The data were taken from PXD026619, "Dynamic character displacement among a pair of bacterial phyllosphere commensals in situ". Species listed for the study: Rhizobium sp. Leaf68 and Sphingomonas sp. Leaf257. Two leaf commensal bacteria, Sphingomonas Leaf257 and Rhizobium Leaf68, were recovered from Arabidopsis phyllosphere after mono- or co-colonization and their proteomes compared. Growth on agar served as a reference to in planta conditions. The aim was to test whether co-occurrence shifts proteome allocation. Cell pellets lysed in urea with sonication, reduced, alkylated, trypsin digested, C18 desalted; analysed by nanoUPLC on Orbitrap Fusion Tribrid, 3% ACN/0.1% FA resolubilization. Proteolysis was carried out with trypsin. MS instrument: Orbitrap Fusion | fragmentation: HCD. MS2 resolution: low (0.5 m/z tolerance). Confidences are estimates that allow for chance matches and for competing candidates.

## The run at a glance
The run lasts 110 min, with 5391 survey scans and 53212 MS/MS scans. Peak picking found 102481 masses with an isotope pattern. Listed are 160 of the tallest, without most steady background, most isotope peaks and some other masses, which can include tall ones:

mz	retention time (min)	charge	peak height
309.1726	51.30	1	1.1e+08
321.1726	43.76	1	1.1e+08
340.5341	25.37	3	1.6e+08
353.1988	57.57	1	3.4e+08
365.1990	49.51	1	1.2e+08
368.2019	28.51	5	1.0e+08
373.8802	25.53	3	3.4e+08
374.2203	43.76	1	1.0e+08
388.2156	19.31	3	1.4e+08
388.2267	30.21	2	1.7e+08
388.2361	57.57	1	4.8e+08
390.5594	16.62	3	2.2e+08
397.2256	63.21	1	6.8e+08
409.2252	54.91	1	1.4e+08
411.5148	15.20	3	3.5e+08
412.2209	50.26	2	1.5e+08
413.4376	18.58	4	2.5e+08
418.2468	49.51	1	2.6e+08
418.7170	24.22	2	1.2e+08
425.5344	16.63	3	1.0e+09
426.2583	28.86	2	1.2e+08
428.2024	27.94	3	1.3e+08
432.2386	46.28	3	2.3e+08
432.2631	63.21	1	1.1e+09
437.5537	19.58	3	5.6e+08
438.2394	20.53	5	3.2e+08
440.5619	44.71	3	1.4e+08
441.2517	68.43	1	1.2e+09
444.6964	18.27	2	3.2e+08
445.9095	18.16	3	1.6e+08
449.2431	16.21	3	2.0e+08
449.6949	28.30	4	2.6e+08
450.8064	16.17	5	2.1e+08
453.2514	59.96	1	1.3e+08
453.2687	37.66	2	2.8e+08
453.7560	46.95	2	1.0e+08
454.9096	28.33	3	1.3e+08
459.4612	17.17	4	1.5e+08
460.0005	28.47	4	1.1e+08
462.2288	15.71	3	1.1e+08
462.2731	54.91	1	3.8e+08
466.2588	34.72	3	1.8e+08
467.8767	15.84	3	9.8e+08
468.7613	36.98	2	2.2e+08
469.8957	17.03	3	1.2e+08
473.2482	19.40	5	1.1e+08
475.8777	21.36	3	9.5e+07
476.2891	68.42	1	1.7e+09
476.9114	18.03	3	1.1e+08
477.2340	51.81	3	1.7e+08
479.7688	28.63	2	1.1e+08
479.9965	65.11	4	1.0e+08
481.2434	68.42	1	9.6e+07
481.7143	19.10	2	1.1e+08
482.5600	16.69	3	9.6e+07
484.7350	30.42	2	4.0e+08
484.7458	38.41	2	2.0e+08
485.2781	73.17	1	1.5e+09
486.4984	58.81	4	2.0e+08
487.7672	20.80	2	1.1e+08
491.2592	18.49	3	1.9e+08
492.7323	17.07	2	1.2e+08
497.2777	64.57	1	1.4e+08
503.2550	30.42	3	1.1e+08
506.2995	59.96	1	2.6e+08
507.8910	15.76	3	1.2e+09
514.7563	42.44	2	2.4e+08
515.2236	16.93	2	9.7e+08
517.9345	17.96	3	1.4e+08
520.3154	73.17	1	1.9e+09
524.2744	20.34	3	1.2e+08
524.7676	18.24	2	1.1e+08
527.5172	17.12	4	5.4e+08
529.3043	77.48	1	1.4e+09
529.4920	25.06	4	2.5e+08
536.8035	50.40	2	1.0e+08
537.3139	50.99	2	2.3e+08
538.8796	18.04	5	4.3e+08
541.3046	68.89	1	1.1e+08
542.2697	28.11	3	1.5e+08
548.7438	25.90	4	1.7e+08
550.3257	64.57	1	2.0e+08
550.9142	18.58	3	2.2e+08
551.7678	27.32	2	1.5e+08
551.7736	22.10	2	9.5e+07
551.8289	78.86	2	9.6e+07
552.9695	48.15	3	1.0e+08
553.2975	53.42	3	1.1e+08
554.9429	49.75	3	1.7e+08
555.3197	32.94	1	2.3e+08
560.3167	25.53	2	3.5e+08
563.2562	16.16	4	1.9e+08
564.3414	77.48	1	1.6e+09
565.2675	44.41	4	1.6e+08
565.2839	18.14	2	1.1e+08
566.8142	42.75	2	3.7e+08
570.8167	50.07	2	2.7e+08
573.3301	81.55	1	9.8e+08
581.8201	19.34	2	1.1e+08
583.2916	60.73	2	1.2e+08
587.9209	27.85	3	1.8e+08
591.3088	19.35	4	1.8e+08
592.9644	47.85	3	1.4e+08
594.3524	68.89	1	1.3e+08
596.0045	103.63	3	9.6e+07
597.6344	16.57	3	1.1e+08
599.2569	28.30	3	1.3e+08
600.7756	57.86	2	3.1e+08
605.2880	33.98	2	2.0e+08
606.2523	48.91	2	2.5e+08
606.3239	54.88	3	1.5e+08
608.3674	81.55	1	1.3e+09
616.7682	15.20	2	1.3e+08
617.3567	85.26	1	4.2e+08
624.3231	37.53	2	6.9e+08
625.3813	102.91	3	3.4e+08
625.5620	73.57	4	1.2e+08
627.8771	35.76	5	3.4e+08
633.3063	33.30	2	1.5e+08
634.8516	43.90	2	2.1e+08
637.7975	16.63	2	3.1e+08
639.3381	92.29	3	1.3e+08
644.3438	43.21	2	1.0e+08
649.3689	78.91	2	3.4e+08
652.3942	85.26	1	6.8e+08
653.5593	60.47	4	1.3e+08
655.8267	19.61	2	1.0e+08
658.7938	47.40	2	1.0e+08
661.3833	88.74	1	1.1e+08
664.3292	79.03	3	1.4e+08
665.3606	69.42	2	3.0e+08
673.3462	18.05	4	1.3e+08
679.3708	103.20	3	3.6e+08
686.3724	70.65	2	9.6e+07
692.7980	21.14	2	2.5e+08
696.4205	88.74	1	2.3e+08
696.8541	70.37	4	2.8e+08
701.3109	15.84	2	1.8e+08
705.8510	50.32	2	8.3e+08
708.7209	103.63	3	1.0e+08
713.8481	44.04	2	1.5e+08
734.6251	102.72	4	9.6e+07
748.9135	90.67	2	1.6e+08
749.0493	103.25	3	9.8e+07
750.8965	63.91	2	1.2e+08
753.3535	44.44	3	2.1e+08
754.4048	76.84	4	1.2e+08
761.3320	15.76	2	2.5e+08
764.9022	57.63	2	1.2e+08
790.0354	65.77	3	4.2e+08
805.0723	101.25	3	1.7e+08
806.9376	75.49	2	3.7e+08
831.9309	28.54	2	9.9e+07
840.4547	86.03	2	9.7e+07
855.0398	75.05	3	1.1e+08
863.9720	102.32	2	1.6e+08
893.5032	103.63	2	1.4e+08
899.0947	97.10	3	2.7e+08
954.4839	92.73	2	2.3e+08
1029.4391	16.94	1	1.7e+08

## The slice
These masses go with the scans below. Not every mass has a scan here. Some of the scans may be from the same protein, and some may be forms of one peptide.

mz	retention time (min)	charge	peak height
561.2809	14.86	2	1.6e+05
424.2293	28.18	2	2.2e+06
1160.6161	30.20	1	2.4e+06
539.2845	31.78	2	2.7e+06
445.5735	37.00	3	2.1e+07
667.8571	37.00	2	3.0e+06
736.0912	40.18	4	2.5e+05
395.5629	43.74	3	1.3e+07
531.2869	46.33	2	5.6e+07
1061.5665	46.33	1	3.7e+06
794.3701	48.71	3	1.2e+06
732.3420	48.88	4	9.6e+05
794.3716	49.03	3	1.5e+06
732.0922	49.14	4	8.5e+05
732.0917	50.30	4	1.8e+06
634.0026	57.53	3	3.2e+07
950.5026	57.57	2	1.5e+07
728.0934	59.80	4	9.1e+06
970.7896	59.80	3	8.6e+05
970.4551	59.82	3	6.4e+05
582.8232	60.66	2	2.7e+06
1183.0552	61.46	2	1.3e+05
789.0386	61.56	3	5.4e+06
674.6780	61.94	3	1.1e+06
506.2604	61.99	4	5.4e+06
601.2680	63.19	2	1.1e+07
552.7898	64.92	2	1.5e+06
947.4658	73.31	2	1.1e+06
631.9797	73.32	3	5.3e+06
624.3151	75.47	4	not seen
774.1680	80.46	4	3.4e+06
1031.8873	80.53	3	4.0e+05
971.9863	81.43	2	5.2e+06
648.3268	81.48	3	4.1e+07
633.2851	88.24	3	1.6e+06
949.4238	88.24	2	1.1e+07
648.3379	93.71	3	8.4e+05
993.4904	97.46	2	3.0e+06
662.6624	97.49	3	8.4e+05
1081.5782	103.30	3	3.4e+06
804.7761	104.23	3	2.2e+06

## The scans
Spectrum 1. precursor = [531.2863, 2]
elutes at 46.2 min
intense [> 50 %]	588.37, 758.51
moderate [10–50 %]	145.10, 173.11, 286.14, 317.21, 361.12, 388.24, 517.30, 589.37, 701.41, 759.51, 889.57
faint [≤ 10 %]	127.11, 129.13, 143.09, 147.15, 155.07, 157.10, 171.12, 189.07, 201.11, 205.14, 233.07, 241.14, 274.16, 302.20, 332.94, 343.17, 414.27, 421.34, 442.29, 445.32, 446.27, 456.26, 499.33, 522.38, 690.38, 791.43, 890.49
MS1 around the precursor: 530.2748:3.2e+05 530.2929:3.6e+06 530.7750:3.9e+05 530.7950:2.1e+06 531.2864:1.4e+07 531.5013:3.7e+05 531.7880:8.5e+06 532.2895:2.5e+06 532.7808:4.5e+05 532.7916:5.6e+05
Leading candidate: ATMGIAEAGLK
Posterior probability: 99%
Source protein: Succinate dehydrogenase flavoprotein subunit (HKX05_09385, A0A7Y7QTB3, Sphingomonas sanguinis)
Matched peaks:
147.15,y1
317.21,y3
388.24,y4
517.30,y5
588.37,y6
701.41,y7
758.51,y8
889.57,y9
445.32,y9++
173.11,b2
361.12,b4
129.13,y1-H2O
499.33,y5-H2O
155.07,b2-H2O
286.14,b3-H2O
343.17,b4-H2O
456.26,b5-H2O
145.10,a2
522.38,prec-H2O++
589.37,y6 13C
759.51,y8 13C
890.49,y9 13C

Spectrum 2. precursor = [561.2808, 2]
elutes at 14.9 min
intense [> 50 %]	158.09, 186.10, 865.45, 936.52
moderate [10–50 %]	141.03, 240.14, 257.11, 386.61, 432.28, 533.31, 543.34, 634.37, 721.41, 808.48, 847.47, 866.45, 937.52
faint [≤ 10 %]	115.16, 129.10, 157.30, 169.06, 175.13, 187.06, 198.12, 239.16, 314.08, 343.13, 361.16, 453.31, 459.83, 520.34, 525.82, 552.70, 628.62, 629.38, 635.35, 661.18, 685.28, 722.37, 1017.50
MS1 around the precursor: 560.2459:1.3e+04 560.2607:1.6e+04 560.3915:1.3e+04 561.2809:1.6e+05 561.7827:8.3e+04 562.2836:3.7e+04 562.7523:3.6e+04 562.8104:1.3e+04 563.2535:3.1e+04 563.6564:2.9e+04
Leading candidate: NAAGSSTTASVR
Posterior probability: 99%
Source protein: a variant or close relative of Succinate dehydrogenase flavoprotein subunit (HKX05_09385, A0A7Y7QTB3, Sphingomonas sanguinis)
Matched peaks:
175.13,y1
432.28,y4
533.31,y5
634.37,y6
721.41,y7
808.48,y8
865.45,y9
936.52,y10
186.10,b2
257.11,b3
314.08,b4
343.13,y3-H2O
847.47,y9-H2O
459.83,y10-H2O++
169.06,b2-NH3
239.16,b3-H2O
240.14,b3-NH3
158.09,a2
635.35,y6 13C
722.37,y7 13C
866.45,y9 13C
937.52,y10 13C

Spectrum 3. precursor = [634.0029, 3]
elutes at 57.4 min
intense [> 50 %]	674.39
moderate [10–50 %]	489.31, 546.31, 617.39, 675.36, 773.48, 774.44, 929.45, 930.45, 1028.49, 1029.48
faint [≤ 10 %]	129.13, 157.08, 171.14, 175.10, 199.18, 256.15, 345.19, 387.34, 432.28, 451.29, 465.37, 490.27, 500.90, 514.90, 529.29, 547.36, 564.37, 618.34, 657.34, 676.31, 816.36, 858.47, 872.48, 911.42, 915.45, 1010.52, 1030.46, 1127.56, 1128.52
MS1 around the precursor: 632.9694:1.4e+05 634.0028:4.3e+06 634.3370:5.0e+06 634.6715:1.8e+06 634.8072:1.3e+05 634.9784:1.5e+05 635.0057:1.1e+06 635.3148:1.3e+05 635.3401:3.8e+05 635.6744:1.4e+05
Leading candidate: IIDHTYDAVVVGAGGSGLR
Posterior probability: 99%
Source protein: Succinate dehydrogenase flavoprotein subunit (HKX05_09385, A0A7Y7QTB3, Sphingomonas sanguinis)
Matched peaks:
175.10,y1
345.19,y3
432.28,y4
489.31,y5
546.31,y6
617.39,y7
674.39,y8
773.48,y9
387.34,y9++
872.48,y10
858.47,b7
929.45,b8
465.37,b8++
1028.49,b9
514.90,b9++
1127.56,b10
564.37,b10++
157.08,y1-H2O
529.29,y6-NH3
657.34,y8-NH3
911.42,b8-H2O
1010.52,b9-H2O
199.18,a2
451.29,a4
490.27,y5 13C
547.36,y6 13C
618.34,y7 13C
675.36,y8 13C
774.44,y9 13C
930.45,b8 13C
1029.48,b9 13C
1128.52,b10 13C

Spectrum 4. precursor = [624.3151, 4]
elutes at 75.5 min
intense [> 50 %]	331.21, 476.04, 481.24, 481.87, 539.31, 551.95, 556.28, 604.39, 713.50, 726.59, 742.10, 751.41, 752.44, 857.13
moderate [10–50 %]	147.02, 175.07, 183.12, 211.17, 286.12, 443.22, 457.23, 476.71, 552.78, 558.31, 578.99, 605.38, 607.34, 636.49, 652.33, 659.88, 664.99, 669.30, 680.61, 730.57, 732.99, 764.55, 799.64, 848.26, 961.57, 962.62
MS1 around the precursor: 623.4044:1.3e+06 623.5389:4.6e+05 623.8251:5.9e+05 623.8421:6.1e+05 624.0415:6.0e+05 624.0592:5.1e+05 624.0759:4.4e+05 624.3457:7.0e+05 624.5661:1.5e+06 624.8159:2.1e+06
Leading candidate: LNDNVLIDN(deam)GPGAGHWFDKVPSK
Posterior probability: 95%
Source protein: a variant or close relative of 2,3,4,5-tetrahydropyridine-2,6-dicarboxylate N-succinyltransferase (dapD, A0ABU5LMS2, Sphingomonas sanguinis)
Matched peaks:
147.02,y1
331.21,y3
558.31,y5
636.49,y11++
664.99,y12++
713.50,y13++
476.04,y13+++
742.10,y14++
799.64,y15++
857.13,y16++
457.23,b4
556.28,b5
669.30,b6
732.99,y14-H2O++
211.17,b2-NH3
764.55,b7-H2O

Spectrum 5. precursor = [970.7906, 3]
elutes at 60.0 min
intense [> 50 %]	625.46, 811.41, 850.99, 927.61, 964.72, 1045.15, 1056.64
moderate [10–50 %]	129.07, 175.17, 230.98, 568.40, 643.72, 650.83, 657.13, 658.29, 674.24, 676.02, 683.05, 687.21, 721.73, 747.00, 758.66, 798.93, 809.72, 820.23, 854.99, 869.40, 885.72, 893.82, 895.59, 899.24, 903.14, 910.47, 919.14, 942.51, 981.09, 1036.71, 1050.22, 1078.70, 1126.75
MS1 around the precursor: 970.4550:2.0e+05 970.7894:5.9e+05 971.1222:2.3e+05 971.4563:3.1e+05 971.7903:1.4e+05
Leading candidate: TEEGKIYQRPFGGMMQNMGEGPPAQR isolated at M+1
Posterior probability: 90%
Source protein: Succinate dehydrogenase flavoprotein subunit (HKX05_09385, A0A7Y7QTB3, Sphingomonas sanguinis)
Matched peaks:
175.17,y1
568.40,y5
625.46,y6
811.41,y8
942.51,y9
1056.64,y10
903.14,y17++
981.09,y18++
1045.15,y19++
1126.75,y20++
850.99,y23+++
230.98,b2
927.61,b16++
1050.22,b18++
1078.70,b19++
650.83,b17-H2O+++
658.29,b6 or y12++
964.72,prec-H2O+++

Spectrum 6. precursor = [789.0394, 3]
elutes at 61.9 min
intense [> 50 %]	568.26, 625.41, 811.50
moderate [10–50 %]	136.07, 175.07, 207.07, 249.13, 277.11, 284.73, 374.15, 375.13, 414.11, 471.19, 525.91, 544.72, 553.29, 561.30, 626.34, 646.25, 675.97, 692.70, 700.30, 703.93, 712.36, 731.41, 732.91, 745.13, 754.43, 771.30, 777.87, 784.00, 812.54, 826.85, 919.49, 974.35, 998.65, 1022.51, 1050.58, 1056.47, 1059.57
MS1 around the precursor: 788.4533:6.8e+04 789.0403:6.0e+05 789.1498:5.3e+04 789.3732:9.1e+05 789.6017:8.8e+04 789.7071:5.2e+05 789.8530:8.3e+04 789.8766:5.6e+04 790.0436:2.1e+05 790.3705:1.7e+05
Leading candidate: IYQRPFGGMMQNMGEGPPAQR
Posterior probability: 99%
Source protein: Succinate dehydrogenase flavoprotein subunit (HKX05_09385, A0A7Y7QTB3, Sphingomonas sanguinis)
Matched peaks:
175.07,y1
374.15,y3
471.19,y4
568.26,y5
284.73,y5++
625.41,y6
754.43,y7
811.50,y8
1056.47,y10
277.11,b2
561.30,b4
919.49,b8
1050.58,b9
525.91,b9++
712.36,b12++
777.87,b13++
249.13,a2
1022.51,a9
136.07,Imm-Y
626.34,y6 13C
812.54,y8 13C

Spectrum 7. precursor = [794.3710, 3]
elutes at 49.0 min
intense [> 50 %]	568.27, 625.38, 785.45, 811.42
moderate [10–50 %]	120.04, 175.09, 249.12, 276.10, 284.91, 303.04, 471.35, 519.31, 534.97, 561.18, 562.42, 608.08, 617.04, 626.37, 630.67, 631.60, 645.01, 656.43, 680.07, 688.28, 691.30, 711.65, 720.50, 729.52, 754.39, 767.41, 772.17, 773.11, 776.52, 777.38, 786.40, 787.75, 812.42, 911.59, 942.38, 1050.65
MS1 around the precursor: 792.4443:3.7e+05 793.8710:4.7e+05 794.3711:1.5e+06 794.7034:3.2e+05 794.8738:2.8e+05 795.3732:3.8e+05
Against scan 6, the neutral mass is about 15.99 Da heavier. Recurring here: scan 6's b9, y1, y4, y5, y5++, y6, y7 and y8. Moved by the same mass, divided by the ion's charge: that scan's b12++ to 720.50.
Leading candidate: IYQRPFGGMM(ox)QNMGEGPPAQR
Posterior probability: 80%
Lower-ranked matches: IYQRPFGGM(ox)MQNMGEGPPAQR [15%]
Same sequence; the site is what is uncertain.
Source protein: Succinate dehydrogenase flavoprotein subunit (HKX05_09385, A0A7Y7QTB3, Sphingomonas sanguinis)
Matched peaks, assuming the first:
175.09,y1
303.04,y2
471.35,y4
568.27,y5
284.91,y5++
625.38,y6
754.39,y7
811.42,y8
942.38,y9
561.18,b4
1050.65,b9
720.50,b12++
249.12,a2
711.65,b12-H2O++ or b12-NH3++
120.04,Imm-F
626.37,y6 13C
812.42,y8 13C

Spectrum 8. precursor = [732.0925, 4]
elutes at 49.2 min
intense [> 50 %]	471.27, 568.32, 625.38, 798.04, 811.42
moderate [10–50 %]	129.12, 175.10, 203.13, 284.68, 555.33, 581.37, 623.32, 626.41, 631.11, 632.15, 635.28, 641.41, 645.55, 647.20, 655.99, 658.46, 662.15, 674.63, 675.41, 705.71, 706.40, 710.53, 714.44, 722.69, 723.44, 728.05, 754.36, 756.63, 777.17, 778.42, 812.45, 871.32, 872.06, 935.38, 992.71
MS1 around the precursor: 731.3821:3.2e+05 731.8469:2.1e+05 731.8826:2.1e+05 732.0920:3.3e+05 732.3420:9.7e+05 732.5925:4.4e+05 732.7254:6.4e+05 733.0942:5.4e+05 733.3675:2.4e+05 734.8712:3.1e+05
Relative to scan 6, this peptide measures about 560.24 Da heavier. Shared peaks include scan 6's y1, y4, y5, y5++, y6, y7 and y8. Shifted by that mass, divided by the ion's charge: scan 6's b12++ to 992.71 (b17++ here).
Leading candidate: TEEGKIYQRPFGGMM(ox)QNMGEGPPAQR
Posterior probability: 75%
Lower-ranked matches: TEEGKIYQRPFGGM(ox)MQNMGEGPPAQR [10%]
Same sequence; the site is what is uncertain.
Source protein: Succinate dehydrogenase flavoprotein subunit (HKX05_09385, A0A7Y7QTB3, Sphingomonas sanguinis)
Matched peaks, assuming the first:
175.10,y1
471.27,y4
568.32,y5
284.68,y5++
625.38,y6
754.36,y7
811.42,y8
756.63,y20+++
658.46,b6
675.41,b11++
798.04,b14++
871.32,b15++
581.37,b15+++
935.38,b16++
992.71,b17++
662.15,b17+++
705.71,b18+++
641.41,b6-NH3
203.13,a2
626.41,y6 13C
812.45,y8 13C

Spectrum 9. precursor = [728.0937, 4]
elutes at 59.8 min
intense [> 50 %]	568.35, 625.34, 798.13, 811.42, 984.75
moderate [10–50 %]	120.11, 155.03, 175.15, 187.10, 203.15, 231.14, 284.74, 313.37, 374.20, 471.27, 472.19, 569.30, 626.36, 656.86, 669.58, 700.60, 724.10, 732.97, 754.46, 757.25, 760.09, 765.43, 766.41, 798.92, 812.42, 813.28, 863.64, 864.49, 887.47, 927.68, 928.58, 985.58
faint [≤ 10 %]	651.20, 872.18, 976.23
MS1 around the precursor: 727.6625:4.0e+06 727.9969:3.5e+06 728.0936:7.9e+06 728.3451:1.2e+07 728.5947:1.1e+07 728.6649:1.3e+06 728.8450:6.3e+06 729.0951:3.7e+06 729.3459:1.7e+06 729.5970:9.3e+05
Relative to scan 6, this peptide measures about 544.25 Da heavier. Recurring here: that scan's y1, y3, y4, y5, y5++, y6, y7 and y8. Moved by the same mass, divided by the ion's charge: scan 6's b9++ to 798.13 (b14++ here), b12++ to 984.75 (b17++ here).
Leading candidate: TEEGKIYQRPFGGMMQNMGEGPPAQR
Posterior probability: 99%
Source protein: Succinate dehydrogenase flavoprotein subunit (HKX05_09385, A0A7Y7QTB3, Sphingomonas sanguinis)
Matched peaks:
175.15,y1
374.20,y3
471.27,y4
568.35,y5
284.74,y5++
625.34,y6
313.37,y6++
754.46,y7
811.42,y8
231.14,b2
798.13,b14++
863.64,b15++
927.68,b16++
984.75,b17++
656.86,b17+++
700.60,b18+++
203.15,a2
120.11,Imm-F
472.19,y4 13C
569.30,y5 13C
626.36,y6 13C
812.42,y8 13C

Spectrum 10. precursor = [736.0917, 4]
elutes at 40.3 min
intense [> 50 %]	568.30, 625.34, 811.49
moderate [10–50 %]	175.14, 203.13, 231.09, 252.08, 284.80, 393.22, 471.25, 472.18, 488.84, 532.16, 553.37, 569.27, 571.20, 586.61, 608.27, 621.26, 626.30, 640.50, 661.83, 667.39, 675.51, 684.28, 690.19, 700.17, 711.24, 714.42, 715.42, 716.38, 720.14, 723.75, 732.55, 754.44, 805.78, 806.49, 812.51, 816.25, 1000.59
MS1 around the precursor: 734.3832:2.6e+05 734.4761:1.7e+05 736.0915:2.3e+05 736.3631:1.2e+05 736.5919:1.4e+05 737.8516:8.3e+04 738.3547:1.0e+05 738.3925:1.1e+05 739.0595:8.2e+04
Against scan 9, this peptide measures about 31.99 Da heavier. The peaks in common include scan 9's b2, y1, y4, y5, y5++, y6, y7 and y8. Shifted by that mass, divided by the ion's charge: that scan's b17++ to 1000.59, b18+++ to 711.24.
Leading candidate: TEEGKIYQRPFGGM(ox)M(ox)QNMGEGPPAQR
Posterior probability: 75%
Lower-ranked matches: TEEGKIYQRPFGGM(ox)MQNM(ox)GEGPPAQR [20%]
Same sequence; the site is what is uncertain.
Source protein: Succinate dehydrogenase flavoprotein subunit (HKX05_09385, A0A7Y7QTB3, Sphingomonas sanguinis)
Matched peaks, assuming the first:
175.14,y1
471.25,y4
568.30,y5
284.80,y5++
625.34,y6
754.44,y7
811.49,y8
231.09,b2
553.37,b9++
675.51,b11++
732.55,b13++
488.84,b13+++
805.78,b14++
586.61,b15+++
1000.59,b17++
711.24,b18+++
608.27,y6-NH3
203.13,a2
569.27,y5 13C
626.30,y6 13C
812.51,y8 13C

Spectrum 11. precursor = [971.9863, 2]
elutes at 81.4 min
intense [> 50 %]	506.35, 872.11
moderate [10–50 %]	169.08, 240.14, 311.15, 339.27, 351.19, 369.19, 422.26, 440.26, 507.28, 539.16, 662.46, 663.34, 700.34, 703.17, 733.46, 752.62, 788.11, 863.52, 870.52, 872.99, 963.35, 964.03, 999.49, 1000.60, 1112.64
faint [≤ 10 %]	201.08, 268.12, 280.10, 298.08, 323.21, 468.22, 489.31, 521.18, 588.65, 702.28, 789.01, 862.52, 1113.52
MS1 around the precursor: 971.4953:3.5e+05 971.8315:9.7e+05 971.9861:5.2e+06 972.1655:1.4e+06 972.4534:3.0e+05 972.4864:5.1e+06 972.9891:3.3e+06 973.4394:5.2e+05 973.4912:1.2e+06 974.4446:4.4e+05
Leading candidate: EAPAAVYELEHAGVPFSR
Posterior probability: 99%
Source protein: Succinate dehydrogenase flavoprotein subunit (HKX05_09385, A0A7Y7QTB3, Sphingomonas sanguinis)
Matched peaks:
506.35,y4
662.46,y6
733.46,y7
870.52,y8
999.49,y9
1112.64,y10
703.17,y12++
752.62,y13++
788.11,y14++
872.11,y16++
201.08,b2
298.08,b3
369.19,b4
440.26,b5
702.28,b7
489.31,y4-NH3
280.10,b3-H2O
351.19,b4-H2O
422.26,b5-H2O
521.18,b6-H2O
963.35,prec-H2O++
507.28,y4 13C
1000.60,y9 13C
1113.52,y10 13C

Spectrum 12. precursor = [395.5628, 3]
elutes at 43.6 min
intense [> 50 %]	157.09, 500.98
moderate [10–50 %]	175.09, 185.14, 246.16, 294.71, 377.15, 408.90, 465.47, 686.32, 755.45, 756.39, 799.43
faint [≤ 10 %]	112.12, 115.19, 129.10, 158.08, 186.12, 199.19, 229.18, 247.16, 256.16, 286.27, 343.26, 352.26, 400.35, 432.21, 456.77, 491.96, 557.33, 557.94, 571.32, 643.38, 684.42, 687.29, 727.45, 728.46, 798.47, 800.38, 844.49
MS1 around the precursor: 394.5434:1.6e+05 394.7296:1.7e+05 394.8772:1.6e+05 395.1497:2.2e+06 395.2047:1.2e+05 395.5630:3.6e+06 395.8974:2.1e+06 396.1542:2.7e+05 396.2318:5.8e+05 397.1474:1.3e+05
Leading candidate: ALALLDRGEAR
Posterior probability: 99%
Source protein: a variant or close relative of 2,3,4,5-tetrahydropyridine-2,6-dicarboxylate N-succinyltransferase (dapD, A0ABU5LMS2, Sphingomonas sanguinis)
Matched peaks:
175.09,y1
246.16,y2
432.21,y4
294.71,y5++
408.90,y7++
465.47,y8++
500.98,y9++
557.33,y10++
185.14,b2
256.16,b3
377.15,b7++
571.32,y5-NH3
686.32,y6-NH3
799.43,y7-NH3
157.09,a2 or y1-H2O
687.29,y6-NH3 13C
800.38,y7-NH3 13C

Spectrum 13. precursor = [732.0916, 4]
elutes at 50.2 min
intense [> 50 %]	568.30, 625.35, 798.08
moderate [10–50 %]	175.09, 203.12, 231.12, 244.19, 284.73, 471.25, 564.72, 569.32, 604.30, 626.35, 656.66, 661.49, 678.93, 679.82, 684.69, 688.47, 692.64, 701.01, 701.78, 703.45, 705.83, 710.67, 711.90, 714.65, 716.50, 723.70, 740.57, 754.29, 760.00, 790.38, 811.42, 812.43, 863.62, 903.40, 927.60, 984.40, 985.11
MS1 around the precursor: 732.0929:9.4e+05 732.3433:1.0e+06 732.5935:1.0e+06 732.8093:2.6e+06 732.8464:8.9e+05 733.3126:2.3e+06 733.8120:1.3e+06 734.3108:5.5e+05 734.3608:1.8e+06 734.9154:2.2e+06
Relative to scan 9, the neutral mass is about 15.99 Da heavier. Shared peaks include that scan's b17+++, y1, y4, y5, y5++, y6, y7 and y8. Shifted by that mass, divided by the ion's charge: scan 9's b18+++ to 705.83.
Leading candidate: TEEGKIYQRPFGGMMQNM(ox)GEGPPAQR
Posterior probability: 85%
Lower-ranked matches: anything else [15%]
Source protein: Succinate dehydrogenase flavoprotein subunit (HKX05_09385, A0A7Y7QTB3, Sphingomonas sanguinis)
Matched peaks:
175.09,y1
471.25,y4
568.30,y5
284.73,y5++
625.35,y6
754.29,y7
811.42,y8
231.12,b2
798.08,b14++
863.62,b15++
927.60,b16++
984.40,b17++
656.66,b17+++
705.83,b18+++
203.12,a2
569.32,y5 13C
626.35,y6 13C
812.43,y8 13C

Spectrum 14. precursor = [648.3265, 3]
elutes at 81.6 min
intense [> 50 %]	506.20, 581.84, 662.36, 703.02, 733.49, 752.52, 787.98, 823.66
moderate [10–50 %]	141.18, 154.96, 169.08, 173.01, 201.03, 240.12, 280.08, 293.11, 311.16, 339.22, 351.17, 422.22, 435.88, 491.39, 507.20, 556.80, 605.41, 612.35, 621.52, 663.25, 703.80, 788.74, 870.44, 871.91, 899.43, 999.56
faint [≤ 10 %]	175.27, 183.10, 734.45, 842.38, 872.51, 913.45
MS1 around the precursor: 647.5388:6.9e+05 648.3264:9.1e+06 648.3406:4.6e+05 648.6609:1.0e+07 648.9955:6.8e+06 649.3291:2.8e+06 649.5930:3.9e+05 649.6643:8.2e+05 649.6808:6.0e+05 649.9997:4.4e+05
Same neutral mass as scan 11, in a different charge state and at about the same time. Recurring here: scan 11's y6, y7, y8, y9, y12++, y13++, y14++ and y16++.
Leading candidate: EAPAAVYELEHAGVPFSR
Posterior probability: 99%
Source protein: Succinate dehydrogenase flavoprotein subunit (HKX05_09385, A0A7Y7QTB3, Sphingomonas sanguinis)
Matched peaks:
175.27,y1
506.20,y4
605.41,y5
662.36,y6
733.49,y7
870.44,y8
435.88,y8++
999.56,y9
556.80,y10++
621.52,y11++
703.02,y12++
752.52,y13++
787.98,y14++
823.66,y15++
871.91,y16++
581.84,y16+++
201.03,b2
491.39,y9-H2O++
612.35,y11-H2O++
183.10,b2-H2O
280.08,b3-H2O
351.17,b4-H2O
422.22,b5-H2O
173.01,a2
507.20,y4 13C
663.25,y6 13C
734.45,y7 13C

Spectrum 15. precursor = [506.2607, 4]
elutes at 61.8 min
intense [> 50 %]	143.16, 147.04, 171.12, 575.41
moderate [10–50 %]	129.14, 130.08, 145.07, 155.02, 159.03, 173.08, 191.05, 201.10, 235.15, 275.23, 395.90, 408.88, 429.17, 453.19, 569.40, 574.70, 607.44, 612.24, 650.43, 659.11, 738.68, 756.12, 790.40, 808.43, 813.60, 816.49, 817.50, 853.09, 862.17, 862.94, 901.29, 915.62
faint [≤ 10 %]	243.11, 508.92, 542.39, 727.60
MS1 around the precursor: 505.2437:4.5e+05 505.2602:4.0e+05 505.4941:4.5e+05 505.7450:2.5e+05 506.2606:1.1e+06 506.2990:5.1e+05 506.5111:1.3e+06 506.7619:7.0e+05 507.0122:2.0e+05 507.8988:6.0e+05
Leading candidate: VAEPDGHGGWTVNQWLKK
Posterior probability: 99%
Source protein: 2,3,4,5-tetrahydropyridine-2,6-dicarboxylate N-succinyltransferase (dapD, A0ABU5LMS2, Sphingomonas sanguinis)
Matched peaks:
147.04,y1
275.23,y2
816.49,y6
408.88,y6++
915.62,y7
508.92,y8++
659.11,y11++
727.60,y12++
756.12,y13++
813.60,y14++
862.17,y15++
575.41,y15+++
171.12,b2
569.40,b6
129.14,y1-H2O
853.09,y15-H2O++
143.16,a2
159.03,Imm-W
817.50,y6 13C

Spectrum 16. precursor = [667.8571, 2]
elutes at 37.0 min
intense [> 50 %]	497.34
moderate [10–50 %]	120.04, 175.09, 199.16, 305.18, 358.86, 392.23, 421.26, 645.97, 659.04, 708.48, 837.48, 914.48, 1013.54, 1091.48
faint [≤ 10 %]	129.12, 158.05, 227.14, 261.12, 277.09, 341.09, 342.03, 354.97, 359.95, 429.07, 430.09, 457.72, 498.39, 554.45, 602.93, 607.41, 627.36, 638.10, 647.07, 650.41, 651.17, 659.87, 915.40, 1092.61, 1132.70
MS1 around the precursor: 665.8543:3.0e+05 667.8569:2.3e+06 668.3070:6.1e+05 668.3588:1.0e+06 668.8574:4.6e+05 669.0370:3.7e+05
Leading candidate: IIDRETGEVFR
Posterior probability: 99%
Source protein: 2,3,4,5-tetrahydropyridine-2,6-dicarboxylate N-succinyltransferase (dapD, A0ABU5LMS2, Sphingomonas sanguinis)
Matched peaks:
175.09,y1
421.26,y3
607.41,y5
708.48,y6
354.97,y6++
837.48,y7
497.34,y8++
227.14,b2
342.03,b3
627.36,b5
914.48,b8
457.72,b8++
1013.54,b9
158.05,y1-NH3
305.18,y2-NH3
1091.48,y9-NH3
199.16,a2
1132.70,a10
659.04,prec-H2O++
120.04,Imm-F
915.40,b8 13C
1092.61,y9-NH3 13C

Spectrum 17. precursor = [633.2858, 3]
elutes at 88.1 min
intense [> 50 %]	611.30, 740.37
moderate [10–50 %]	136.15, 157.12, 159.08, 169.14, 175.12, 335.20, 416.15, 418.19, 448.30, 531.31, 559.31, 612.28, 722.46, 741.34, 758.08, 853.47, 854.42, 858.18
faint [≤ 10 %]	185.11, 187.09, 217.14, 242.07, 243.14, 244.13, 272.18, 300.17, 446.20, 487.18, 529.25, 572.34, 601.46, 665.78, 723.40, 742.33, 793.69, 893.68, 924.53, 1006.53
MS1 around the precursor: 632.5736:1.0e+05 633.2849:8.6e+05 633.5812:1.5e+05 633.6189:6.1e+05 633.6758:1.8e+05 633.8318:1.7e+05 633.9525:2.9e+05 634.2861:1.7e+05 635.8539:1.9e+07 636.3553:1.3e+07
Leading candidate: GSDWLGDQDAIEYLC(cam)R
Posterior probability: 99%
Source protein: Succinate dehydrogenase flavoprotein subunit (HKX05_09385, A0A7Y7QTB3, Sphingomonas sanguinis)
Matched peaks:
175.12,y1
335.20,y2
448.30,y3
611.30,y4
740.37,y5
853.47,y6
924.53,y7
446.20,b4
559.31,b5
157.12,y1-H2O
722.46,y5-H2O
242.07,b3-H2O
418.19,a4
531.31,a5
136.15,Imm-Y
159.08,Imm-W
612.28,y4 13C
741.34,y5 13C
854.42,y6 13C

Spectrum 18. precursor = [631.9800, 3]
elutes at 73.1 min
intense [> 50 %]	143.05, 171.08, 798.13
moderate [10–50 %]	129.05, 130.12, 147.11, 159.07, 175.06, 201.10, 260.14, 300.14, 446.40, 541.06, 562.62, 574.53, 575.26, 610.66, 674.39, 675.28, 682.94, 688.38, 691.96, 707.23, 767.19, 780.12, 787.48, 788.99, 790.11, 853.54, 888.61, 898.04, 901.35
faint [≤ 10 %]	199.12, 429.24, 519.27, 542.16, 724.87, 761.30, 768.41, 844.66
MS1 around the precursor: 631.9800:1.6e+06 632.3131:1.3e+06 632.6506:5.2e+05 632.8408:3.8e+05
Against scan 15, this peptide measures about 128.10 Da lighter. Shared peaks include that scan's b2 and y1. Shifted by that mass, divided by the ion's charge: scan 15's y6 to 688.38 (y5 here), y7 to 787.48 (y6 here), y13++ to 691.96 (y12++ here), y15++ to 798.13 (y14++ here).
Leading candidate: VAEPDGHGGWTVNQWLK
Posterior probability: 99%
Source protein: 2,3,4,5-tetrahydropyridine-2,6-dicarboxylate N-succinyltransferase (dapD, A0ABU5LMS2, Sphingomonas sanguinis)
Matched peaks:
147.11,y1
260.14,y2
446.40,y3
688.38,y5
787.48,y6
888.61,y7
691.96,y12++
798.13,y14++
898.04,y16++
171.08,b2
300.14,b3
724.87,b14++
130.12,y1-NH3
429.24,y3-NH3
788.99,y14-H2O++
853.54,y15-H2O++
143.05,a2
159.07,Imm-W

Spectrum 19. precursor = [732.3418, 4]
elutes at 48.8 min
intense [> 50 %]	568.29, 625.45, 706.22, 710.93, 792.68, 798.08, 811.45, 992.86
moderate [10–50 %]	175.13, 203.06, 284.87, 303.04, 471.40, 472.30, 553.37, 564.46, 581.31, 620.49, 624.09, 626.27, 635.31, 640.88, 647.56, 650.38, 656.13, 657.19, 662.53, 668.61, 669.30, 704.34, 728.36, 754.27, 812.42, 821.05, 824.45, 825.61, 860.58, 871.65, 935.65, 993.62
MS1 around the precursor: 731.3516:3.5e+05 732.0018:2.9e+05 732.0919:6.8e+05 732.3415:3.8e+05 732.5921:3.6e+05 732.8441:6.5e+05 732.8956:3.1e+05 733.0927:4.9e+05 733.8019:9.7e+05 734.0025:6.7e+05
Leading candidate: TEEGKIYQRPFGGMM(ox)QNMGEGPPAQR isolated at M+1
Posterior probability: 80%
Lower-ranked matches: TEEGKIYQRPFGGM(ox)MQNMGEGPPAQR isolated at M+1 [10%]
Same sequence; the site is what is uncertain.
Source protein: Succinate dehydrogenase flavoprotein subunit (HKX05_09385, A0A7Y7QTB3, Sphingomonas sanguinis)
Matched peaks, assuming the first:
175.13,y1
303.04,y2
471.40,y4
568.29,y5
284.87,y5++
625.45,y6
754.27,y7
811.45,y8
553.37,b9++
704.34,b12++
798.08,b14++
871.65,b15++
581.31,b15+++
935.65,b16++
624.09,b16+++
992.86,b17++
203.06,a2
472.30,y4 13C
626.27,y6 13C
812.42,y8 13C

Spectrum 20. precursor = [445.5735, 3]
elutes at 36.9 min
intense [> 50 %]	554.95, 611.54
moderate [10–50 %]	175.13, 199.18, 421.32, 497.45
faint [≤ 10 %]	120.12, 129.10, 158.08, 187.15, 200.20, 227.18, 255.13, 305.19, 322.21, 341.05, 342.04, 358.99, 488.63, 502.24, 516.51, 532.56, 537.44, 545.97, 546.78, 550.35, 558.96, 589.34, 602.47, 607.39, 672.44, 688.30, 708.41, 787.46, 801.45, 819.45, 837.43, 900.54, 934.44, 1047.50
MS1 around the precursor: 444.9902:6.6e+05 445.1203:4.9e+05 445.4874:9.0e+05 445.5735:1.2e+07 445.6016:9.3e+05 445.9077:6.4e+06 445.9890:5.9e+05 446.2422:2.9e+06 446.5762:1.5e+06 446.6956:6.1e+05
Same neutral mass as scan 16, at another charge and at about the same time. The peaks in common include scan 16's b2, y1, y3, y5, y6, y7 and y8++.
Leading candidate: IIDRETGEVFR
Posterior probability: 99%
Source protein: 2,3,4,5-tetrahydropyridine-2,6-dicarboxylate N-succinyltransferase (dapD, A0ABU5LMS2, Sphingomonas sanguinis)
Matched peaks:
175.13,y1
322.21,y2
421.32,y3
550.35,y4
607.39,y5
708.41,y6
837.43,y7
497.45,y8++
554.95,y9++
611.54,y10++
227.18,b2
158.08,y1-NH3
589.34,y5-H2O
819.45,y7-H2O
545.97,y9-H2O++
602.47,y10-H2O++
199.18,a2
120.12,Imm-F

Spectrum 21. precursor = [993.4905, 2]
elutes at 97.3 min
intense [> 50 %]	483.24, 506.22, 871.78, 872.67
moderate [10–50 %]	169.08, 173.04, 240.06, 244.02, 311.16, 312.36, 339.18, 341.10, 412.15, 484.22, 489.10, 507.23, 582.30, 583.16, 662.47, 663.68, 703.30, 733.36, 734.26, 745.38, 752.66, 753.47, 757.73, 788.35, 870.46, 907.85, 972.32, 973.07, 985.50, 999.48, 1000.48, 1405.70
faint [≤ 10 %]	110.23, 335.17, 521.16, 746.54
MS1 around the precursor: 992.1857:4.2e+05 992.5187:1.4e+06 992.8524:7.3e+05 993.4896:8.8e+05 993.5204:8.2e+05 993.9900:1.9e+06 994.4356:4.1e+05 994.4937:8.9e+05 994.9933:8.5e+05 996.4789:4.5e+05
Compared with scan 11, this peptide measures about 43.01 Da heavier. Recurring here: that scan's y6, y7, y8, y9, y12++, y13++, y14++ and y16++. Shifted by that mass: that scan's b2 to 244.02, b3 to 341.10, b4 to 412.15, b5 to 483.24, b7 to 745.38.
Leading candidate: (carb)-EAPAAVYELEHAGVPFSR
Posterior probability: 90%
Source protein: Succinate dehydrogenase flavoprotein subunit (HKX05_09385, A0A7Y7QTB3, Sphingomonas sanguinis)
Matched peaks:
506.22,y4
662.47,y6
733.36,y7
870.46,y8
999.48,y9
703.30,y12++
752.66,y13++
788.35,y14++
871.78,y16++
907.85,y17++
173.04,b1
244.02,b2
341.10,b3
412.15,b4
483.24,b5
582.30,b6
745.38,b7
110.23,Imm-H
484.22,b5 13C
507.23,y4 13C
734.26,y7 13C
746.54,b7 13C
1000.48,y9 13C

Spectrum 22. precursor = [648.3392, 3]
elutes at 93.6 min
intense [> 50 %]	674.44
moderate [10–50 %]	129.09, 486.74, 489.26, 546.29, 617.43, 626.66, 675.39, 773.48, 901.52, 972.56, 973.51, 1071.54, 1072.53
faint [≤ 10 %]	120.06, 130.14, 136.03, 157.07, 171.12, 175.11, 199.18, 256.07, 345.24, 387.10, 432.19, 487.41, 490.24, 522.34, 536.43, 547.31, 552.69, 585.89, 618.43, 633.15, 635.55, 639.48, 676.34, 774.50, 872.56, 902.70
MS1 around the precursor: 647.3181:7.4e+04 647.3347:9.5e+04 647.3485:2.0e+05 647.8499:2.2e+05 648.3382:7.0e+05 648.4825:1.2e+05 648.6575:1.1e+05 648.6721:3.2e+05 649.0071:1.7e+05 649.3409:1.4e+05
Against scan 3, the neutral mass is about 43.01 Da heavier. Shared peaks include scan 3's y3, y4, y5, y6, y7, y8, y9 and y10. Moved by the same mass, divided by the ion's charge: scan 3's b7 to 901.52, b8 to 972.56, b9 to 1071.54, b9++ to 536.43, b10++ to 585.89.
Leading candidate: (carb)-IIDHTYDAVVVGAGGSGLR
Posterior probability: 80%
Lower-ranked matches: anything else [20%]
Source protein: Succinate dehydrogenase flavoprotein subunit (HKX05_09385, A0A7Y7QTB3, Sphingomonas sanguinis), if the peptide is right
Matched peaks:
175.11,y1
345.24,y3
432.19,y4
489.26,y5
546.29,y6
617.43,y7
674.44,y8
773.48,y9
872.56,y10
522.34,b4
901.52,b7
972.56,b8
1071.54,b9
536.43,b9++
585.89,b10++
635.55,b11++
626.66,b11-H2O++
129.09,a1
486.74,b8++ or y11++
136.03,Imm-Y
490.24,y5 13C
547.31,y6 13C
618.43,y7 13C
675.39,y8 13C
774.50,y9 13C
902.70,b7 13C
973.51,b8 13C
1072.53,b9 13C

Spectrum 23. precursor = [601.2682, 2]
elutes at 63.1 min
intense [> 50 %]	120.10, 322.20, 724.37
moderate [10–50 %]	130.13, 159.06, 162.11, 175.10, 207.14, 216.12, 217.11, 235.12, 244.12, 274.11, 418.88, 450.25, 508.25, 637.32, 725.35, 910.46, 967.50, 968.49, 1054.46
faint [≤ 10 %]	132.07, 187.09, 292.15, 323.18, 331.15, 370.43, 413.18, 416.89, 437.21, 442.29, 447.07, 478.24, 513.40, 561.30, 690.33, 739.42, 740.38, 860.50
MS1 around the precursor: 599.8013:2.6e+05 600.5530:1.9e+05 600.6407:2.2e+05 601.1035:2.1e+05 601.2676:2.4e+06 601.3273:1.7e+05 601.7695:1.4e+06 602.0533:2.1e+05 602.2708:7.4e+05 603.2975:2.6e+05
Leading candidate: FSGWSEADFR
Posterior probability: 99%
Source protein: 2,3,4,5-tetrahydropyridine-2,6-dicarboxylate N-succinyltransferase (dapD, A0ABU5LMS2, Sphingomonas sanguinis)
Matched peaks:
175.10,y1
322.20,y2
437.21,y3
508.25,y4
637.32,y5
724.37,y6
910.46,y7
967.50,y8
1054.46,y9
235.12,b2
292.15,b3
478.24,b4
274.11,b3-H2O
207.14,a2
450.25,a4
159.06,Imm-W
725.35,y6 13C
968.49,y8 13C

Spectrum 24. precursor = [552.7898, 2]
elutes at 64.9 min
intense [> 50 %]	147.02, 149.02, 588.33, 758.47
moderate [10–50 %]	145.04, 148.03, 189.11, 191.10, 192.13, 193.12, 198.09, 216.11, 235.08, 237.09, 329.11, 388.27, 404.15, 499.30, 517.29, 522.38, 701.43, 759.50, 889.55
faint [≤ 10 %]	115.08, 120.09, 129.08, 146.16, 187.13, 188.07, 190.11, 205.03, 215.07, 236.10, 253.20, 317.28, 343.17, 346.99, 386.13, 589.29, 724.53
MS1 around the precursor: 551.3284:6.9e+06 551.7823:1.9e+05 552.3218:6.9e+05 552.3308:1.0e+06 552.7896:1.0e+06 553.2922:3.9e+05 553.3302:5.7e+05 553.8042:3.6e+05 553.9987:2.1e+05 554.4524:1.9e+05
Against scan 1, this peptide measures about 43.01 Da heavier. The peaks in common include scan 1's y1, y3, y4, y6, y7, y8 and y9. Shifted by that mass: that scan's b2 to 216.11, b4 to 404.15.
Leading candidate: (carb)-ATMGIAEAGLK
Posterior probability: 80%
Lower-ranked matches: anything else [20%]
Source protein: Succinate dehydrogenase flavoprotein subunit (HKX05_09385, A0A7Y7QTB3, Sphingomonas sanguinis), if the peptide is right
Matched peaks:
147.02,y1
317.28,y3
388.27,y4
588.33,y6
701.43,y7
758.47,y8
889.55,y9
115.08,b1
216.11,b2
404.15,b4
129.08,y1-H2O
198.09,b2-H2O
329.11,b3-H2O
386.13,b4-H2O
499.30,y5-H2O or b5-H2O
517.29,y5 or b5
589.29,y6 13C
759.50,y8 13C

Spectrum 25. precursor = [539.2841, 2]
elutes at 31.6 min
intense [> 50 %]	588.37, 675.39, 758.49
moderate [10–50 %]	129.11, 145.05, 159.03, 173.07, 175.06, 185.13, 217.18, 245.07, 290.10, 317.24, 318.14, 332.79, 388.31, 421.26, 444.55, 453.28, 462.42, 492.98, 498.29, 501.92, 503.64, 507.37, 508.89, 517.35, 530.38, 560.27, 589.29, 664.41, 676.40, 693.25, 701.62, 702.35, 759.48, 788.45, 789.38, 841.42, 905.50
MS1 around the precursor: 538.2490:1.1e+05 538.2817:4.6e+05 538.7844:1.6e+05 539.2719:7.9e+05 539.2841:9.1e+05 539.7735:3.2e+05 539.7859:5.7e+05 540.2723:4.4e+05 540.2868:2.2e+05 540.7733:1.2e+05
Compared with scan 1, this peptide measures about 16.00 Da heavier. Recurring here: scan 1's b2, y3, y4, y5, y6 and y8. Moved by the same mass, divided by the ion's charge: that scan's y9 to 905.50, y9++ to 453.28.
Leading candidate: ATM(ox)GIAEAGLK
Posterior probability: 99%
Source protein: Succinate dehydrogenase flavoprotein subunit (HKX05_09385, A0A7Y7QTB3, Sphingomonas sanguinis)
Matched peaks:
317.24,y3
388.31,y4
517.35,y5
588.37,y6
758.49,y8
905.50,y9
453.28,y9++
173.07,b2
129.11,y1-H2O
145.05,a2
530.38,prec-H2O++
589.29,y6 13C
759.48,y8 13C

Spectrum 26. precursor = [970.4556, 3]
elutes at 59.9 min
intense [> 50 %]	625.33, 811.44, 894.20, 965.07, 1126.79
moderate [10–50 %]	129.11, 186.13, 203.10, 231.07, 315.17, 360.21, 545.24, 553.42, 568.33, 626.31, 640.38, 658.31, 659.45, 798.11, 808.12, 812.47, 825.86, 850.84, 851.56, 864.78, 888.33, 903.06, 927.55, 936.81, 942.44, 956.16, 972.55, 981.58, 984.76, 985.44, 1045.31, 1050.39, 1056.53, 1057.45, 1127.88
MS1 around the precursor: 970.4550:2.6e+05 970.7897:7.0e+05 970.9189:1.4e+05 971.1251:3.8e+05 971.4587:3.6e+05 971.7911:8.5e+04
The same neutral mass as scan 9, in a different charge state and at about the same time. The peaks in common include scan 9's b2, b14++, b16++, b17++, y5, y6 and y8.
Leading candidate: TEEGKIYQRPFGGMMQNMGEGPPAQR
Posterior probability: 90%
Source protein: Succinate dehydrogenase flavoprotein subunit (HKX05_09385, A0A7Y7QTB3, Sphingomonas sanguinis)
Matched peaks:
568.33,y5
625.33,y6
811.44,y8
942.44,y9
1056.53,y10
903.06,y17++
1045.31,y19++
1126.79,y20++
850.84,y23+++
936.81,y25+++
231.07,b2
360.21,b3
545.24,b5
658.31,b6
553.42,b9++
798.11,b14++
927.55,b16++
984.76,b17++
1050.39,b18++
640.38,b6-H2O
203.10,a2
894.20,y24+++ or y17-H2O++
626.31,y6 13C
659.45,b6 13C
812.47,y8 13C

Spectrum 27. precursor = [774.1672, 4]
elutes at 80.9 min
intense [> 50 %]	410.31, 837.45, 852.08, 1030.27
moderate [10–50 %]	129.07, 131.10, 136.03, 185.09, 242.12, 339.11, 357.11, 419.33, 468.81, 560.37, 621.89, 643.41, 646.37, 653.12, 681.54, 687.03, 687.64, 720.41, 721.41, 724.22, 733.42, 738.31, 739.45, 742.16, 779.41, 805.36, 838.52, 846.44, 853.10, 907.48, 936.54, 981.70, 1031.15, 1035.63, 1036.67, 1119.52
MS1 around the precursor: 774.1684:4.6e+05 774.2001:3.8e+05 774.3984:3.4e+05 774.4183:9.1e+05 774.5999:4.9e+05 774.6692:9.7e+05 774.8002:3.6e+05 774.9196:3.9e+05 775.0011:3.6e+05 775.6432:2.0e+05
Leading candidate: GHVPPYSVVVPGTTPSVDGKPGLYC(cam)AVIVK
Posterior probability: 90%
Source protein: 2,3,4,5-tetrahydropyridine-2,6-dicarboxylate N-succinyltransferase (dapD, A0ABU5LMS2, Sphingomonas sanguinis)
Matched peaks:
1119.52,y10
560.37,y10++
852.08,y16++
981.70,y19++
1030.27,y20++
687.03,y20+++
738.31,b7
837.45,b8
419.33,b8++
936.54,b9
468.81,b9++
1035.63,b10
129.07,y1-H2O
779.41,b16-H2O++
720.41,y21+++ or b7-H2O
136.03,Imm-Y
739.45,b7 13C
838.52,b8 13C

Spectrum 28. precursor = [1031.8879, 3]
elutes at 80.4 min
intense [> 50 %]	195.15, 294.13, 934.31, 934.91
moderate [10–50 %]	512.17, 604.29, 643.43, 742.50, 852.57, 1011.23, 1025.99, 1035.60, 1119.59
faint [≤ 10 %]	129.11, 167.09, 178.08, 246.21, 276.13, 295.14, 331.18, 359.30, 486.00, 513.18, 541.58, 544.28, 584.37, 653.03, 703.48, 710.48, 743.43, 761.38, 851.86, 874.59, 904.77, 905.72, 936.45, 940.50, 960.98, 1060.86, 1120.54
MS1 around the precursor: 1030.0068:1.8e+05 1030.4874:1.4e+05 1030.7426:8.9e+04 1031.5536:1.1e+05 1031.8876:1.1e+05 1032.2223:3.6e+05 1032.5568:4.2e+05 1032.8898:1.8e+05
The same neutral mass as scan 27, at another charge and at about the same time. Shared peaks include scan 27's b9, b10, y10 and y16++.
Leading candidate: GHVPPYSVVVPGTTPSVDGKPGLYC(cam)AVIVK
Posterior probability: 90%
Source protein: 2,3,4,5-tetrahydropyridine-2,6-dicarboxylate N-succinyltransferase (dapD, A0ABU5LMS2, Sphingomonas sanguinis)
Matched peaks:
246.21,y2
359.30,y3
852.57,y7
1119.59,y10
653.03,y12++
851.86,y16++
934.31,y27+++
195.15,b2
294.13,b3
936.45,b9
1035.60,b10
129.11,y1-H2O
276.13,b3-H2O
167.09,a2
1025.99,prec-H2O+++
1120.54,y10 13C

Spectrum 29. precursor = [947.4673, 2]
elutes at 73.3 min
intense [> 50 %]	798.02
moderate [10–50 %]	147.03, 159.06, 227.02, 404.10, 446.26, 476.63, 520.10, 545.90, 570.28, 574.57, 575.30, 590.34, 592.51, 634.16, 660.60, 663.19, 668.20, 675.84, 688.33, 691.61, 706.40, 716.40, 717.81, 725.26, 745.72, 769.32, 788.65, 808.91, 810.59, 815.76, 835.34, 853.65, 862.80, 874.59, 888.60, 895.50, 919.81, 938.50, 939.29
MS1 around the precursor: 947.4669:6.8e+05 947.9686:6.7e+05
Same neutral mass as scan 18, at another charge and at about the same time. The peaks in common include that scan's y1, y3, y7 and y14++.
Leading candidate: VAEPDGHGGWTVNQWLK
Posterior probability: 99%
Source protein: 2,3,4,5-tetrahydropyridine-2,6-dicarboxylate N-succinyltransferase (dapD, A0ABU5LMS2, Sphingomonas sanguinis)
Matched peaks:
147.03,y1
446.26,y3
574.57,y4
888.60,y7
798.02,y14++
706.40,b7
874.59,b16++
853.65,y15-H2O++
688.33,y5 or b7-H2O
938.50,prec-H2O++
159.06,Imm-W

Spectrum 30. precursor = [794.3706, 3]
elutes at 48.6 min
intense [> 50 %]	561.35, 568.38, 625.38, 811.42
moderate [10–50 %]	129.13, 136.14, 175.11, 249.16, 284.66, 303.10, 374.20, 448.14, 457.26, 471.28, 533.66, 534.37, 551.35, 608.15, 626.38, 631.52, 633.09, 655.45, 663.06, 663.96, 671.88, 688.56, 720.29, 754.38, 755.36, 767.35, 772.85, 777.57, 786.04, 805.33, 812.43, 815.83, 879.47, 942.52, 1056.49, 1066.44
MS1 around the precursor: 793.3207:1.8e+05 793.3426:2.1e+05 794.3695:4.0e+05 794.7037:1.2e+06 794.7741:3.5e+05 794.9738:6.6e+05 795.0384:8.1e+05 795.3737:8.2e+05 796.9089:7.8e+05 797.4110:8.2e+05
Relative to scan 6, this peptide measures about 15.99 Da heavier. Shared peaks include scan 6's y3, y4, y5, y5++, y6, y7, y8 and y10. Moved by the same mass, divided by the ion's charge: scan 6's b9 to 1066.44, b9++ to 533.66, b12++ to 720.29, b13++ to 786.04.
Leading candidate: IYQRPFGGM(ox)MQNMGEGPPAQR
Posterior probability: 95%
Source protein: Succinate dehydrogenase flavoprotein subunit (HKX05_09385, A0A7Y7QTB3, Sphingomonas sanguinis)
Matched peaks:
175.11,y1
303.10,y2
374.20,y3
471.28,y4
568.38,y5
284.66,y5++
625.38,y6
754.38,y7
811.42,y8
942.52,y9
1056.49,y10
561.35,b4
1066.44,b9
533.66,b9++
720.29,b12++
786.04,b13++
551.35,y5-NH3
249.16,a2
805.33,b14-H2O++ or b6
136.14,Imm-Y
626.38,y6 13C
755.36,y7 13C
812.43,y8 13C

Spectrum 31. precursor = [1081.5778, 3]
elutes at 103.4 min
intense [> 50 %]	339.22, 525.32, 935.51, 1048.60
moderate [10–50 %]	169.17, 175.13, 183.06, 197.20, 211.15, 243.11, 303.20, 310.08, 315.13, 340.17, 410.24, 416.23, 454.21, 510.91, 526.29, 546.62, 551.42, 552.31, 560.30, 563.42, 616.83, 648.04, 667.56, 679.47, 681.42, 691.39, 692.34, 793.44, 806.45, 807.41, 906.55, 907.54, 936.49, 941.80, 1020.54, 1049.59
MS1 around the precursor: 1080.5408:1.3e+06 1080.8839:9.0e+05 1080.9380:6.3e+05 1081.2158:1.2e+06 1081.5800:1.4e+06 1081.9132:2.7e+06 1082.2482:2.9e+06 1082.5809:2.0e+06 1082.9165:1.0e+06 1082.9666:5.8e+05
Leading candidate: NVHLSGGAGIGGVLEPLQADPVIIEDGAFIGAR
Posterior probability: 99%
Source protein: 2,3,4,5-tetrahydropyridine-2,6-dicarboxylate N-succinyltransferase (dapD, A0ABU5LMS2, Sphingomonas sanguinis)
Matched peaks:
175.13,y1
303.20,y3
416.23,y4
563.42,y5
691.39,y7
806.45,y8
935.51,y9
1048.60,y10
679.47,y13++
941.80,y18++
551.42,b5
793.44,b9
906.55,b10
1020.54,b12
510.91,b12++
560.30,b13++
616.83,b14++
681.42,b15++
197.20,b2-NH3
692.34,y7 13C
807.41,y8 13C
907.54,b10 13C
936.49,y9 13C
1049.59,y10 13C

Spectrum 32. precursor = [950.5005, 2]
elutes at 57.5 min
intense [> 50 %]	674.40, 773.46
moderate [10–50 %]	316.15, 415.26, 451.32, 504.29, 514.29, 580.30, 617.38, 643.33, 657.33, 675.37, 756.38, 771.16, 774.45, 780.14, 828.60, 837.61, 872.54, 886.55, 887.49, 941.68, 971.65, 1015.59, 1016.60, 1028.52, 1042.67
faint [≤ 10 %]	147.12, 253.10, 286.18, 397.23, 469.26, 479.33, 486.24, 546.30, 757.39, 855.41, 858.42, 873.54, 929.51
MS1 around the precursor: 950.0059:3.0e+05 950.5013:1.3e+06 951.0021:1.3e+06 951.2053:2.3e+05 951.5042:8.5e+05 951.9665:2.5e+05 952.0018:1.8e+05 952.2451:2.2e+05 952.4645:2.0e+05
The same neutral mass as scan 3, in a different charge state and at about the same time. The peaks in common include scan 3's b7, b8, b9, y6, y7, y8, y9 and y10.
Leading candidate: IIDHTYDAVVVGAGGSGLR
Posterior probability: 99%
Source protein: Succinate dehydrogenase flavoprotein subunit (HKX05_09385, A0A7Y7QTB3, Sphingomonas sanguinis)
Matched peaks:
546.30,y6
617.38,y7
674.40,y8
773.46,y9
872.54,y10
971.65,y11
486.24,y11++
1042.67,y12
780.14,y16++
837.61,y17++
479.33,b4
580.30,b5
858.42,b7
929.51,b8
1028.52,b9
415.26,y4-NH3
657.33,y8-NH3
756.38,y9-NH3
855.41,y10-NH3
771.16,y16-H2O++
828.60,y17-H2O++
451.32,a4
941.68,prec-H2O++
675.37,y8 13C
757.39,y9-NH3 13C
774.45,y9 13C
873.54,y10 13C

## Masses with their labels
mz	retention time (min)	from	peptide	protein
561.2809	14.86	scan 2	NAAGSSTTASVR	a variant or close relative of Succinate dehydrogenase flavoprotein subunit (A0A7Y7QTB3)
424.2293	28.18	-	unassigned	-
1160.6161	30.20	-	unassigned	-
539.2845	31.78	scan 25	ATM(ox)GIAEAGLK	Succinate dehydrogenase flavoprotein subunit (A0A7Y7QTB3)
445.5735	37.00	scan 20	IIDRETGEVFR	dapD
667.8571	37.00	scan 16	IIDRETGEVFR	dapD
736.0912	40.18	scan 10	TEEGKIYQRPFGGM(ox)M(ox)QNMGEGPPAQR (site uncertain)	Succinate dehydrogenase flavoprotein subunit (A0A7Y7QTB3)
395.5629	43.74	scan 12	ALALLDRGEAR	a variant or close relative of dapD
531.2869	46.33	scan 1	ATMGIAEAGLK	Succinate dehydrogenase flavoprotein subunit (A0A7Y7QTB3)
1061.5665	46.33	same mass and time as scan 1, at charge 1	ATMGIAEAGLK	Succinate dehydrogenase flavoprotein subunit (A0A7Y7QTB3)
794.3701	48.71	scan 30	IYQRPFGGM(ox)MQNMGEGPPAQR	Succinate dehydrogenase flavoprotein subunit (A0A7Y7QTB3)
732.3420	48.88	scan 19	TEEGKIYQRPFGGMM(ox)QNMGEGPPAQR isolated at M+1 (site uncertain)	Succinate dehydrogenase flavoprotein subunit (A0A7Y7QTB3)
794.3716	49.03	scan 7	IYQRPFGGMM(ox)QNMGEGPPAQR (site uncertain)	Succinate dehydrogenase flavoprotein subunit (A0A7Y7QTB3)
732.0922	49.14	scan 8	TEEGKIYQRPFGGMM(ox)QNMGEGPPAQR (site uncertain)	Succinate dehydrogenase flavoprotein subunit (A0A7Y7QTB3)
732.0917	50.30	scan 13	TEEGKIYQRPFGGMMQNM(ox)GEGPPAQR	Succinate dehydrogenase flavoprotein subunit (A0A7Y7QTB3)
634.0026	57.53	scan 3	IIDHTYDAVVVGAGGSGLR	Succinate dehydrogenase flavoprotein subunit (A0A7Y7QTB3)
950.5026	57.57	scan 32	IIDHTYDAVVVGAGGSGLR	Succinate dehydrogenase flavoprotein subunit (A0A7Y7QTB3)
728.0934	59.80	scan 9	TEEGKIYQRPFGGMMQNMGEGPPAQR	Succinate dehydrogenase flavoprotein subunit (A0A7Y7QTB3)
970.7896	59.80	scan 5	TEEGKIYQRPFGGMMQNMGEGPPAQR isolated at M+1	Succinate dehydrogenase flavoprotein subunit (A0A7Y7QTB3)
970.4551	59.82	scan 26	TEEGKIYQRPFGGMMQNMGEGPPAQR	Succinate dehydrogenase flavoprotein subunit (A0A7Y7QTB3)
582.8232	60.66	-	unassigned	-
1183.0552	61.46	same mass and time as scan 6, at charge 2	IYQRPFGGMMQNMGEGPPAQR	Succinate dehydrogenase flavoprotein subunit (A0A7Y7QTB3)
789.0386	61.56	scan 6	IYQRPFGGMMQNMGEGPPAQR	Succinate dehydrogenase flavoprotein subunit (A0A7Y7QTB3)
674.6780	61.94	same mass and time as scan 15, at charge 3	VAEPDGHGGWTVNQWLKK	dapD
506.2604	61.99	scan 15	VAEPDGHGGWTVNQWLKK	dapD
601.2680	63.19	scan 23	FSGWSEADFR	dapD
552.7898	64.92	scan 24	(carb)-ATMGIAEAGLK (uncertain)	Succinate dehydrogenase flavoprotein subunit (A0A7Y7QTB3), if the peptide is right
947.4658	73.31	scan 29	VAEPDGHGGWTVNQWLK	dapD
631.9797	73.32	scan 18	VAEPDGHGGWTVNQWLK	dapD
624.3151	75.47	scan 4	LNDNVLIDN(deam)GPGAGHWFDKVPSK	a variant or close relative of dapD
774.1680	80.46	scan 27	GHVPPYSVVVPGTTPSVDGKPGLYC(cam)AVIVK	dapD
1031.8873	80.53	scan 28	GHVPPYSVVVPGTTPSVDGKPGLYC(cam)AVIVK	dapD
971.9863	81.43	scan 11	EAPAAVYELEHAGVPFSR	Succinate dehydrogenase flavoprotein subunit (A0A7Y7QTB3)
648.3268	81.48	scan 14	EAPAAVYELEHAGVPFSR	Succinate dehydrogenase flavoprotein subunit (A0A7Y7QTB3)
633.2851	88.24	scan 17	GSDWLGDQDAIEYLC(cam)R	Succinate dehydrogenase flavoprotein subunit (A0A7Y7QTB3)
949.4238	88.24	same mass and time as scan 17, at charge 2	GSDWLGDQDAIEYLC(cam)R	Succinate dehydrogenase flavoprotein subunit (A0A7Y7QTB3)
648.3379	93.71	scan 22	(carb)-IIDHTYDAVVVGAGGSGLR (uncertain)	Succinate dehydrogenase flavoprotein subunit (A0A7Y7QTB3), if the peptide is right
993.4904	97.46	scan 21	(carb)-EAPAAVYELEHAGVPFSR	Succinate dehydrogenase flavoprotein subunit (A0A7Y7QTB3)
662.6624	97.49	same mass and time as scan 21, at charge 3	(carb)-EAPAAVYELEHAGVPFSR	Succinate dehydrogenase flavoprotein subunit (A0A7Y7QTB3)
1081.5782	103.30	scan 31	NVHLSGGAGIGGVLEPLQADPVIIEDGAFIGAR	dapD
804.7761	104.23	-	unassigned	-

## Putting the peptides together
- Scans 1, 2, 3, 5, 6, 7, 8, 9, 10, 11, 13, 14, 17, 19, 21, 25, 26, 30 and 32: 7 peptides of Succinate dehydrogenase flavoprotein subunit (HKX05_09385, A0A7Y7QTB3, Sphingomonas sanguinis) or of its close relatives. Scans 22 and 24 may belong here too.
- Scans 4, 12, 15, 16, 18, 20, 23, 27, 28, 29 and 31: 8 peptides of 2,3,4,5-tetrahydropyridine-2,6-dicarboxylate N-succinyltransferase (dapD, A0ABU5LMS2, Sphingomonas sanguinis) or of its close relatives.